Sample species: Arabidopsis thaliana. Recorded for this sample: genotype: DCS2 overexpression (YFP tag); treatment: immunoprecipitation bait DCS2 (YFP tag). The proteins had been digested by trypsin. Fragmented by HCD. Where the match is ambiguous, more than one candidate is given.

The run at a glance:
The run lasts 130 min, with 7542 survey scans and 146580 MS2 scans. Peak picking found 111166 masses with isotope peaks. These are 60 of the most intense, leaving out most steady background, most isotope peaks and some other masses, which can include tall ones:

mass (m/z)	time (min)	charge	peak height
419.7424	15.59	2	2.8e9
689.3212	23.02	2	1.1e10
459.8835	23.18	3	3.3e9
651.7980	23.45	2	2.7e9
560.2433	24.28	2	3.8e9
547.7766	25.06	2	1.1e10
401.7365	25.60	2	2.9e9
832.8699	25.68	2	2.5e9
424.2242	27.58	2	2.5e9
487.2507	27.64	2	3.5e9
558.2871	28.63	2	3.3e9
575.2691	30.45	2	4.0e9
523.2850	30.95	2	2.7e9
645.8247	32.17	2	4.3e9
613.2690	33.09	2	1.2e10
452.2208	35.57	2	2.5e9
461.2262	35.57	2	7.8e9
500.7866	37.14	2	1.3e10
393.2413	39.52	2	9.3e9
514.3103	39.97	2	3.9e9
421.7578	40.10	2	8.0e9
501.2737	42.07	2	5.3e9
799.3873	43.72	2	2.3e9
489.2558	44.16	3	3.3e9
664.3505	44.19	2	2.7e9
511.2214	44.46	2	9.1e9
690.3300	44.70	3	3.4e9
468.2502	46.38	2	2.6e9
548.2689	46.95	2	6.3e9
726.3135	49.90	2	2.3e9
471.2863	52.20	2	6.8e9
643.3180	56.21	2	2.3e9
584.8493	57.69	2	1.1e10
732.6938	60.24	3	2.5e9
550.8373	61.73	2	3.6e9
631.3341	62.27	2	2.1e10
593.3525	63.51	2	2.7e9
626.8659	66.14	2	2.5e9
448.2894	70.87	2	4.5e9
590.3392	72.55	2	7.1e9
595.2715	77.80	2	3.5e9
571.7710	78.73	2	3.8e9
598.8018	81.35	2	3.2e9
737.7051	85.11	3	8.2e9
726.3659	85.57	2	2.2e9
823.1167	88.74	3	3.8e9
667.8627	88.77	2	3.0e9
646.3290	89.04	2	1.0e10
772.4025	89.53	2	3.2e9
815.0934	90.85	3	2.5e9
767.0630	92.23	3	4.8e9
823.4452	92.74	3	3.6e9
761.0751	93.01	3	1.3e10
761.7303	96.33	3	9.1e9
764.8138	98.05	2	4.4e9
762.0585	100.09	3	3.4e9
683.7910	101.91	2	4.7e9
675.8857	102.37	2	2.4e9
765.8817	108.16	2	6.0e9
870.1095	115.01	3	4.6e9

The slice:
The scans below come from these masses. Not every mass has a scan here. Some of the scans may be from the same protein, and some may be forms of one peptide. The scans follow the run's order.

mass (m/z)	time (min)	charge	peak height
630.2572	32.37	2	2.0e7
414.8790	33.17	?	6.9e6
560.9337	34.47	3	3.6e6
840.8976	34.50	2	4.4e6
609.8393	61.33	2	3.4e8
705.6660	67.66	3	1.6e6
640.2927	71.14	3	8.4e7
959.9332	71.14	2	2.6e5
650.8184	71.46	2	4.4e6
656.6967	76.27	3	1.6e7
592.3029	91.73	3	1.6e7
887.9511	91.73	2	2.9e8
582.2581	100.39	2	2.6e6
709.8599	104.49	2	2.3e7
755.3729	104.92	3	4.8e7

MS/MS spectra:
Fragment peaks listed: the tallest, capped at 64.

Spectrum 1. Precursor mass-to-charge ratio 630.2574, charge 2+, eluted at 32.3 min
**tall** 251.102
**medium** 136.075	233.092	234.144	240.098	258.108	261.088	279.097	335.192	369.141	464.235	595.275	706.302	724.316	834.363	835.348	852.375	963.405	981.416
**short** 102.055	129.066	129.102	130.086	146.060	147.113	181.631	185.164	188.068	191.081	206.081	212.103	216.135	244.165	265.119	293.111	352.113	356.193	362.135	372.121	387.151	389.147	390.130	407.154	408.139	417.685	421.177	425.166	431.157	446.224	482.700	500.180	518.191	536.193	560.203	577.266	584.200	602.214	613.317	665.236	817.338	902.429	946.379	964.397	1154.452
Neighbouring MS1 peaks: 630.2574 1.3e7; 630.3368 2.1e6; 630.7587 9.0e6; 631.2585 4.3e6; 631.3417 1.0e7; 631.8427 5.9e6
Annotation: {"147.113": "y1", "234.144": "y2", "335.192": "y3", "464.235": "y4", "595.275": "y5", "724.316": "y6", "852.375": "y7", "981.416": "y8", "279.097": "b2", "408.139": "b3", "536.193": "b4", "665.236": "b5", "129.102": "y1-H2O", "130.086": "y1-NH3", "216.135": "y2-H2O", "446.224": "y4-H2O", "577.266": "y5-H2O", "706.302": "y6-H2O", "834.363": "y7-H2O", "835.348": "y7-NH3", "417.685": "y7-H2O++", "963.405": "y8-H2O", "964.397": "y8-NH3", "482.700": "y8-NH3++", "261.088": "b2-H2O", "390.130": "b3-H2O", "518.191": "b4-H2O", "251.102": "a2", "240.098": "internal EQ-H2O", "258.108": "internal EQ", "265.119": "internal YE-CO", "293.111": "internal YE", "362.135": "internal MET", "369.141": "internal EQE-H2O", "387.151": "internal EQE", "389.147": "internal QEM", "102.055": "imm. E", "136.075": "imm. Y"}
Peptide: DYEQEMETSK (very strong)

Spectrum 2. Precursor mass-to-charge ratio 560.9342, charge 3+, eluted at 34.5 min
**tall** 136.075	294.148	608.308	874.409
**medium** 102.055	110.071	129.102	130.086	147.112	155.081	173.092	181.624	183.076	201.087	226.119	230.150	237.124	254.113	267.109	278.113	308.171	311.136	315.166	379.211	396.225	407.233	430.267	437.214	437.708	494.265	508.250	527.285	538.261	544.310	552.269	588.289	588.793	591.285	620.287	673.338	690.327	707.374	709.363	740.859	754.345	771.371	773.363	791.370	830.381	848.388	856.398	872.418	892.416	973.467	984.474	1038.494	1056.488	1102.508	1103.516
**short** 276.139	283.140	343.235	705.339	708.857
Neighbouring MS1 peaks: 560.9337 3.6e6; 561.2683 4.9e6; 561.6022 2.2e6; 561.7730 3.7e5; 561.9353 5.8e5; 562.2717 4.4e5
Annotation: {"147.112": "y1", "294.148": "y2", "407.233": "y3", "494.265": "y4", "608.308": "y5", "771.371": "y6", "872.418": "y7", "973.467": "y8", "1102.508": "y9", "620.287": "y10++", "705.339": "y12++", "740.859": "y13++", "201.087": "b2", "129.102": "y1-H2O", "130.086": "y1-NH3", "230.150": "y2-CH4SO", "276.139": "y2-H2O", "343.235": "y3-CH4SO", "430.267": "y4-CH4SO", "544.310": "y5-CH4SO", "591.285": "y5-NH3", "707.374": "y6-CH4SO", "754.345": "y6-NH3", "588.289": "y10-CH4SO++", "673.338": "y12-CH4SO++", "708.857": "y13-CH4SO++", "183.076": "b2-H2O", "254.113": "b3-H2O", "311.136": "b4-H2O", "690.327": "b7-H2O", "791.370": "b8-H2O", "892.416": "b9-H2O", "102.055": "a1", "173.092": "a2", "267.109": "internal HE", "278.113": "internal YN", "308.171": "internal GIH", "315.166": "internal NSI", "379.211": "internal AGIH", "437.214": "internal GIHE", "110.071": "imm. H", "136.075": "imm. Y", "588.793": "y10-CH4SO++ iso1", "1103.516": "y9 iso1"}
Peptide: EAAGIHETTYNSIM[Oxidation]K (very strong)

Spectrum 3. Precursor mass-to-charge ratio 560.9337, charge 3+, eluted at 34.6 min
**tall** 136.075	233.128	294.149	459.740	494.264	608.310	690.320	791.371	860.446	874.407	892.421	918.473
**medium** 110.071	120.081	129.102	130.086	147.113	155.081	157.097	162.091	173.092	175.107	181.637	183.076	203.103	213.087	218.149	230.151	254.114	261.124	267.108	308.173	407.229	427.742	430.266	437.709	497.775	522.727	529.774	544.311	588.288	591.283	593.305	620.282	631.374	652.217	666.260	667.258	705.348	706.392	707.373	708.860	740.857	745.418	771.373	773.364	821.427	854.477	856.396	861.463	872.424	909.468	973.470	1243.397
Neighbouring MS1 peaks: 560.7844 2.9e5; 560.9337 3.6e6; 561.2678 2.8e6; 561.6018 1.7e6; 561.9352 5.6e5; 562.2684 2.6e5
Same precursor as scan 2 and at about the same time. The peaks in common include scan 2's y4, y5, y6, y7, y8, y10++, y12++ and y13++.
Annotation: {"147.113": "y1", "294.149": "y2", "407.229": "y3", "494.264": "y4", "608.310": "y5", "771.373": "y6", "872.424": "y7", "973.470": "y8", "620.282": "y10++", "705.348": "y12++", "740.857": "y13++", "129.102": "y1-H2O", "130.086": "y1-NH3", "230.151": "y2-CH4SO", "430.266": "y4-CH4SO", "544.311": "y5-CH4SO", "591.283": "y5-NH3", "707.373": "y6-CH4SO", "909.468": "y8-CH4SO", "588.288": "y10-CH4SO++", "708.860": "y13-CH4SO++", "183.076": "b2-H2O", "254.114": "b3-H2O", "690.320": "b7-H2O", "791.371": "b8-H2O", "892.421": "b9-H2O", "173.092": "a2", "308.173": "internal GIH", "110.071": "imm. H", "136.075": "imm. Y"}
Peptide: EAAGIHETTYNSIM[Oxidation]K (very strong)

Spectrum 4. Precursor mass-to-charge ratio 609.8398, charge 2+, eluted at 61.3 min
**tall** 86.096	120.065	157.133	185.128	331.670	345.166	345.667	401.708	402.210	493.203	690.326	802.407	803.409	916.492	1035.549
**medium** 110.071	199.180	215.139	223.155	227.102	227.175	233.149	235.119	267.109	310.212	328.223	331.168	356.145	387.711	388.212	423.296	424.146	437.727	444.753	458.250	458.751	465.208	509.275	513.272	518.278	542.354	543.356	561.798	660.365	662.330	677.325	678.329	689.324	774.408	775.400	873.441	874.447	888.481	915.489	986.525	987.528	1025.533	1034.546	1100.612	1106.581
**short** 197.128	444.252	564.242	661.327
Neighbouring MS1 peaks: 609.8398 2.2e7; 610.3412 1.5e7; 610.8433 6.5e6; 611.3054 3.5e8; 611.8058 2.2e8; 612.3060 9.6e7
Annotation: {"120.065": "y1", "233.149": "y2", "542.354": "y5", "1034.546": "y9", "185.128": "b2", "677.325": "b6", "873.441": "b8", "986.525": "b9", "215.139": "y2-H2O", "328.223": "y3-H2O", "157.133": "a2", "310.212": "internal PVL", "356.145": "internal PEE", "423.296": "internal PVLL", "493.203": "internal PEEH", "689.324": "internal PEEHPV", "86.096": "imm. L/I", "110.071": "imm. H"}
Peptide: IAPEEHPVLLT (weak)

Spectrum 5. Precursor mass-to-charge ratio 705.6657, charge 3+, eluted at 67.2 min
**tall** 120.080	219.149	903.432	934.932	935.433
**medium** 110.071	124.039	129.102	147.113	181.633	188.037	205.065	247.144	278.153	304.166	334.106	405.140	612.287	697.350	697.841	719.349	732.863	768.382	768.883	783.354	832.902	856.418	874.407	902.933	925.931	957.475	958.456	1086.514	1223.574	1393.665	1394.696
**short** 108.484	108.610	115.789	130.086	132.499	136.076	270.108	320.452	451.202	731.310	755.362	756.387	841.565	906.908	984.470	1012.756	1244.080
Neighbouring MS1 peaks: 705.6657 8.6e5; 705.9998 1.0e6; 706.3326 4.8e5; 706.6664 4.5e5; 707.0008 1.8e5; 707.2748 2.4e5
Annotation: {"147.113": "y1", "278.153": "y2", "856.418": "y7", "957.475": "y8", "1086.514": "y9", "1223.574": "y10", "612.287": "y10++", "1393.665": "y12", "697.350": "y12++", "732.863": "y13++", "768.382": "y14++", "832.902": "y15++", "934.932": "y17++", "984.470": "y18++", "247.144": "b2", "304.166": "b3", "451.202": "b4", "129.102": "y1-H2O", "130.086": "y1-NH3", "902.933": "y17-CH4SO++", "925.931": "y17-H2O++", "874.407": "b9-H2O", "219.149": "a2", "205.065": "internal GM[Oxidation]", "334.106": "internal GM[Oxidation]E", "110.071": "imm. H", "120.080": "imm. F", "136.076": "imm. Y", "768.883": "y14++ iso1", "903.432": "y17-CH4SO++ iso1", "935.433": "y17++ iso1"}
Peptide: FVGM[Oxidation]EAAGIHETTYNSIMK (very strong)

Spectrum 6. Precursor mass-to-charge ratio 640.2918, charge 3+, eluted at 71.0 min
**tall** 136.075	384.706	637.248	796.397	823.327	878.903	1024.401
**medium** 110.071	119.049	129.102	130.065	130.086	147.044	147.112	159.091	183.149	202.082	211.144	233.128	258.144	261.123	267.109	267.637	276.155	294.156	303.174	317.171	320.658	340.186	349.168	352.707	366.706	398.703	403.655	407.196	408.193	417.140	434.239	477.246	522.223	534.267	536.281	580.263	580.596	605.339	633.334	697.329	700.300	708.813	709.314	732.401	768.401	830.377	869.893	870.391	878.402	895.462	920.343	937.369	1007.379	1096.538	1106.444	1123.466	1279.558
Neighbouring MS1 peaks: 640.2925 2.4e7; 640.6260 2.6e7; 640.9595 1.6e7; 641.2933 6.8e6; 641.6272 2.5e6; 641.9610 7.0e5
Annotation: {"147.112": "y1", "276.155": "y2", "407.196": "y3", "522.223": "y4", "637.248": "y5", "823.327": "y6", "937.369": "y7", "1024.401": "y8", "1123.466": "y9", "1279.558": "y11", "708.813": "y12++", "878.402": "y15++", "261.123": "b2", "320.658": "b5++", "697.329": "b6", "349.168": "b6++", "796.397": "b7", "398.703": "b7++", "895.462": "b8", "1096.538": "b10", "129.102": "y1-H2O", "130.086": "y1-NH3", "258.144": "y2-H2O", "403.655": "y6-NH3++", "920.343": "y7-NH3", "1007.379": "y8-NH3", "1106.444": "y9-NH3", "700.300": "y12-NH3++", "869.893": "y15-NH3++", "233.128": "a2", "768.401": "a7", "183.149": "internal PI-CO", "202.082": "internal SN", "211.144": "internal PI", "267.109": "internal EH", "294.156": "internal HGV", "340.186": "internal PIE", "417.140": "internal WDD", "477.246": "internal PIEH", "534.267": "internal PIEHG", "633.334": "internal PIEHGV", "110.071": "imm. H", "136.075": "imm. Y", "159.091": "imm. W", "709.314": "y12++ iso1", "870.391": "y15-NH3++ iso1", "878.903": "y15++ iso1"}
Peptide: YPIEHGVVSNWDDMEK (very strong)

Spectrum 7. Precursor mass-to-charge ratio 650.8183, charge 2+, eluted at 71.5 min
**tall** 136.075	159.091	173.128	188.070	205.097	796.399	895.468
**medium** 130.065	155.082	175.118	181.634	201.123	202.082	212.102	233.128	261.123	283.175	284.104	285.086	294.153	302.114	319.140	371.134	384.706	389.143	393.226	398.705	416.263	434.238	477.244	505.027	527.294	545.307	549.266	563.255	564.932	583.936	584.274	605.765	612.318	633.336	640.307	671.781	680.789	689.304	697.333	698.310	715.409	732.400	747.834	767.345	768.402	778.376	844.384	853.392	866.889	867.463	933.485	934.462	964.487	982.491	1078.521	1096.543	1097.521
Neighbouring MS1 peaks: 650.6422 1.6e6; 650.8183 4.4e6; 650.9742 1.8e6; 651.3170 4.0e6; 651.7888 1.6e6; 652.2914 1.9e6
Compared with scan 6, this peptide measures about 618.23 Da lighter. Recurring here: scan 6's b2, b6, b7, b7++, b8 and b10. Moved by the same mass: that scan's y6 to 205.097 (y1 here), y7 to 319.140 (y2 here).
Annotation: {"205.097": "y1", "319.140": "y2", "261.123": "b2", "640.307": "b5", "697.333": "b6", "796.399": "b7", "398.705": "b7++", "895.468": "b8", "982.491": "b9", "1096.543": "b10", "302.114": "y2-NH3", "389.143": "y3-NH3", "964.487": "b9-H2O", "1078.521": "b10-H2O", "233.128": "a2", "612.318": "a5", "768.402": "a7", "202.082": "internal SN", "393.226": "internal HGVV", "477.244": "internal PIEH", "633.336": "internal PIEHGV", "136.075": "imm. Y", "159.091": "imm. W"}
Peptide: YPIEHGVVSNW (very strong)

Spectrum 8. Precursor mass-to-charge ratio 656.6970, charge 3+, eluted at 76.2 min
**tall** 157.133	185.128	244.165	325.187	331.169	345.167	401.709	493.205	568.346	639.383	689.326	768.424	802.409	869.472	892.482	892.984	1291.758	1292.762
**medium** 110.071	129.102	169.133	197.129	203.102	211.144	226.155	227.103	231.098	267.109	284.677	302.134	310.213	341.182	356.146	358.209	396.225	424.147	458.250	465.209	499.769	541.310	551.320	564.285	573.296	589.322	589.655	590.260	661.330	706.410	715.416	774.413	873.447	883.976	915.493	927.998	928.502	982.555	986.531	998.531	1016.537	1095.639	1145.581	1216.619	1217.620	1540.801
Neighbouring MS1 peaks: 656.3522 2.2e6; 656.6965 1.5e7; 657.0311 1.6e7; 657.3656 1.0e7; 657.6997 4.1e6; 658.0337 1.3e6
Annotation: {"244.165": "y2", "358.209": "y3", "568.346": "y5", "284.677": "y5++", "639.383": "y6", "768.424": "y7", "869.472": "y8", "982.555": "y9", "1095.639": "y10", "1291.758": "y12", "892.482": "y16++", "927.998": "y17++", "185.128": "b2", "873.447": "b8", "986.531": "b9", "129.102": "y1-H2O", "226.155": "y2-H2O", "341.182": "y3-NH3", "551.320": "y5-NH3", "883.976": "y16-NH3++", "541.310": "b10-H2O++", "157.133": "a2", "169.133": "internal PV-CO", "197.129": "internal PV", "203.102": "internal TE-CO", "211.144": "internal PL", "227.103": "internal PE", "231.098": "internal TE", "267.109": "internal EH", "302.134": "internal TEA", "310.213": "internal PVL", "325.187": "internal PLN", "356.146": "internal PEE", "396.225": "internal APLN", "493.205": "internal PEEH", "590.260": "internal PEEHP", "689.326": "internal PEEHPV", "110.071": "imm. H", "892.984": "y16++ iso1", "928.502": "y17++ iso1", "1292.762": "y12 iso1"}
Peptide: IAPEEHPVLLTEAPLNPK (very strong)

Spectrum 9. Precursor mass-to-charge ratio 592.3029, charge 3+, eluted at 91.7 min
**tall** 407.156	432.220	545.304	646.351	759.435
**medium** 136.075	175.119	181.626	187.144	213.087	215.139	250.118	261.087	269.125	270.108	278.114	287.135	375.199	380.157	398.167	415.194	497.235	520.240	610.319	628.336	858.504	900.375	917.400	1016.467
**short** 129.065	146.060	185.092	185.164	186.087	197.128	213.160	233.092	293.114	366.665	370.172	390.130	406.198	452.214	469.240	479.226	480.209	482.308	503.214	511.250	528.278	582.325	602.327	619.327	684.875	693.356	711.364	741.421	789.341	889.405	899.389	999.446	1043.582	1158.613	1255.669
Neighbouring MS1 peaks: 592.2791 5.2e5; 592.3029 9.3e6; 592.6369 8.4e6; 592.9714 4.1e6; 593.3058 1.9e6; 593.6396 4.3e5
Annotation: {"175.119": "y1", "375.199": "y3", "432.220": "y4", "545.304": "y5", "646.351": "y6", "759.435": "y7", "858.504": "y8", "1043.582": "y10", "1158.613": "y11", "1255.669": "y12", "628.336": "y12++", "684.875": "y13++", "278.114": "b2", "407.156": "b3", "520.240": "b4", "789.341": "b7", "917.400": "b8", "1016.467": "b9", "287.135": "y2-NH3", "415.194": "y4-NH3", "528.278": "y5-NH3", "741.421": "y7-H2O", "619.327": "y12-H2O++", "261.087": "b2-NH3", "390.130": "b3-NH3", "503.214": "b4-NH3", "899.389": "b8-H2O", "900.375": "b8-NH3", "999.446": "b9-NH3", "250.118": "a2", "889.405": "a8", "129.065": "internal GA", "185.092": "internal PD-CO", "185.164": "internal VI-CO", "186.087": "internal GQ", "187.144": "internal IT-CO", "197.128": "internal IT-H2O", "213.087": "internal PD", "213.160": "internal VI", "215.139": "internal IT", "270.108": "internal PDG", "293.114": "internal YE", "398.167": "internal PDGQ", "406.198": "internal YEL", "497.235": "internal PDGQV", "610.319": "internal PDGQVI", "136.075": "imm. Y"}
Peptide: NYELPDGQVITIGAER (very strong)

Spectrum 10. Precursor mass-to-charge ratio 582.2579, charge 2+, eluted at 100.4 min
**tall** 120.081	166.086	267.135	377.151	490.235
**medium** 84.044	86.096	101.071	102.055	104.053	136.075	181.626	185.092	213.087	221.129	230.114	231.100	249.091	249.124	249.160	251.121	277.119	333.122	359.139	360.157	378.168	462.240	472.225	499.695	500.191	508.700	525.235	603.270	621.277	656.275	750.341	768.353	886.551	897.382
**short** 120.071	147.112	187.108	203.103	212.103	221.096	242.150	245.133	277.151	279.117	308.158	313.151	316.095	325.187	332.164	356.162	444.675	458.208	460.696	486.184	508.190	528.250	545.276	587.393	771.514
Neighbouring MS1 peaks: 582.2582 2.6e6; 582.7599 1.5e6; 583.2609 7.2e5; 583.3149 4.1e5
Annotation: {"166.086": "y1", "267.135": "y2", "249.091": "b2", "377.151": "b3", "490.235": "b4", "621.277": "b5", "768.353": "b6", "897.382": "b7", "249.124": "y2-H2O", "378.168": "y3-H2O", "525.235": "y4-H2O", "656.275": "y5-H2O", "185.092": "b2-CH4SO", "313.151": "b3-CH4SO", "359.139": "b3-H2O", "472.225": "b4-H2O", "603.270": "b5-H2O", "750.341": "b6-H2O", "221.096": "a2", "462.240": "a4", "203.103": "internal ET-CO", "212.103": "internal TQ-H2O", "213.087": "internal ET-H2O", "230.114": "internal TQ", "231.100": "internal ET", "242.150": "internal QI", "245.133": "internal IM", "251.121": "internal MF-CO", "277.119": "internal FE", "279.117": "internal MF", "84.044": "imm. E-H2O", "86.096": "imm. L/I", "101.071": "imm. Q", "102.055": "imm. E", "104.053": "imm. M", "120.081": "imm. F"}
Peptide: M[Oxidation]TQIMFETF (very strong)

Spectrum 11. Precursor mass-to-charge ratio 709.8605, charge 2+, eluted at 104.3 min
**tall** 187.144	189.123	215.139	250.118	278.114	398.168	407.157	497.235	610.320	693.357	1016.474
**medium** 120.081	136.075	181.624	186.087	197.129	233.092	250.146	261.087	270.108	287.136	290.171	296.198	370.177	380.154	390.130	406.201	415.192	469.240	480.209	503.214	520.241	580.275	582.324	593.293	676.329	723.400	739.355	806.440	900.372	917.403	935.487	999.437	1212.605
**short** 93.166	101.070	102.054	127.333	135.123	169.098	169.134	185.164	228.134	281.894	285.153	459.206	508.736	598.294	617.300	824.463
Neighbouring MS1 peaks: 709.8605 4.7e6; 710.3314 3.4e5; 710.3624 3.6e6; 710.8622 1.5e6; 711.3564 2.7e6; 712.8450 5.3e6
Relative to scan 9, the neutral mass is about 356.18 Da lighter. Shared peaks include scan 9's b2, b3, b4, b8 and b9. Shifted by that mass: that scan's y5 to 189.123 (y2 here), y6 to 290.171 (y3 here).
Annotation: {"189.123": "y2", "290.171": "y3", "278.114": "b2", "407.157": "b3", "520.241": "b4", "617.300": "b5", "917.403": "b8", "1016.474": "b9", "261.087": "b2-NH3", "390.130": "b3-NH3", "503.214": "b4-NH3", "900.372": "b8-NH3", "999.437": "b9-NH3", "250.118": "a2", "186.087": "internal GQ", "187.144": "internal IT-CO", "197.129": "internal IT-H2O", "215.139": "internal IT", "228.134": "internal QV", "270.108": "internal PDG", "398.168": "internal PDGQ", "497.235": "internal PDGQV", "610.320": "internal PDGQVI", "101.070": "imm. Q", "102.054": "imm. E", "136.075": "imm. Y"}
Peptide: NYELPDGQVITIG (very strong)

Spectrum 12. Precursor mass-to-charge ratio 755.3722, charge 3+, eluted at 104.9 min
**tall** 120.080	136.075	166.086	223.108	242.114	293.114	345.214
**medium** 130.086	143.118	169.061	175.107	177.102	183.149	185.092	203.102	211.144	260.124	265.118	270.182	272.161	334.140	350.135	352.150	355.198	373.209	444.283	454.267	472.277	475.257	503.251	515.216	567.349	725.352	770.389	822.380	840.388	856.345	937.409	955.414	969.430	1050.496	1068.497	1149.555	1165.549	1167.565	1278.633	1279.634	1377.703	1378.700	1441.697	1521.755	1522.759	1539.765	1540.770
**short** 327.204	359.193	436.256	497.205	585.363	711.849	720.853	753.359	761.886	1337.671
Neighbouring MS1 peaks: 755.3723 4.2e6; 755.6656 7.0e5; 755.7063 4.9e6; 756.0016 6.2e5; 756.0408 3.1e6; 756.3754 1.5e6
Annotation: {"166.086": "y1", "223.108": "y2", "352.150": "y3", "515.216": "y4", "725.352": "y6", "1149.555": "y10", "840.388": "y16++", "203.102": "b2", "260.124": "b3", "373.209": "b4", "472.277": "b5", "585.363": "b6", "720.853": "b15++", "1539.765": "b16", "770.389": "b16++", "334.140": "y3-H2O", "497.205": "y4-H2O", "185.092": "b2-H2O", "242.114": "b3-H2O", "355.198": "b4-H2O", "454.267": "b5-H2O", "567.349": "b6-H2O", "711.849": "b15-H2O++", "1521.755": "b16-H2O", "175.107": "a2", "345.214": "a4", "444.283": "a5", "183.149": "internal PI-CO", "211.144": "internal PI", "265.118": "internal YE-CO", "270.182": "internal GIV", "272.161": "internal TGI", "293.114": "internal YE", "350.135": "internal YEG", "503.251": "internal PIYE", "120.080": "imm. F", "136.075": "imm. Y", "1522.759": "b16-H2O iso1", "1540.770": "b16 iso1"}
Peptide: TTGIVLDSGDGVSHTVPIYEGF (very strong)

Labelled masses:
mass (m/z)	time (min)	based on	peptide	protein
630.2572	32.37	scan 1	DYEQEMETSK	ACT8 (or a close relative)
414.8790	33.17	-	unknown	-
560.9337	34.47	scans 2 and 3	EAAGIHETTYNSIM[Oxidation]K	ACT8 (or a close relative)
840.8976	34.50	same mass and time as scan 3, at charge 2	EAAGIHETTYNSIM[Oxidation]K	ACT8 (or a close relative)
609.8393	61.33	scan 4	IAPEEHPVLLT (uncertain)	ACT8 (or a close relative), if the peptide is right
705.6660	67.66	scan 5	FVGM[Oxidation]EAAGIHETTYNSIMK	ACT8 (or a close relative)
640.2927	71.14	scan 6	YPIEHGVVSNWDDMEK	ACT8 (or a close relative)
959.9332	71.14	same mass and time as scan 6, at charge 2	YPIEHGVVSNWDDMEK	ACT8 (or a close relative)
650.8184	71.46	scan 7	YPIEHGVVSNW	ACT8 (or a close relative)
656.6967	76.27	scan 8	IAPEEHPVLLTEAPLNPK	ACT8 (or a close relative)
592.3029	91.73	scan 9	NYELPDGQVITIGAER	ACT8 (or a close relative)
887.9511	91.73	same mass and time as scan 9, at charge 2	NYELPDGQVITIGAER	ACT8 (or a close relative)
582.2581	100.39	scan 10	M[Oxidation]TQIMFETF	ACT8 (or a close relative)
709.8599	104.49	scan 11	NYELPDGQVITIG	ACT8 (or a close relative)
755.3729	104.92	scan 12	TTGIVLDSGDGVSHTVPIYEGF	ACT8 (or a close relative)

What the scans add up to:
- Scans 1, 2, 3, 5, 6, 7, 8, 9, 10, 11 and 12: 10 peptides of Actin-8 (ACT8, Q96293). These scans cover residues 71-86, 98-115, 121-129, 150-171, 224-233, 241-256 and 268-286 of its 377 residues. Each could also come from a close relative. Scan 4 may belong here too.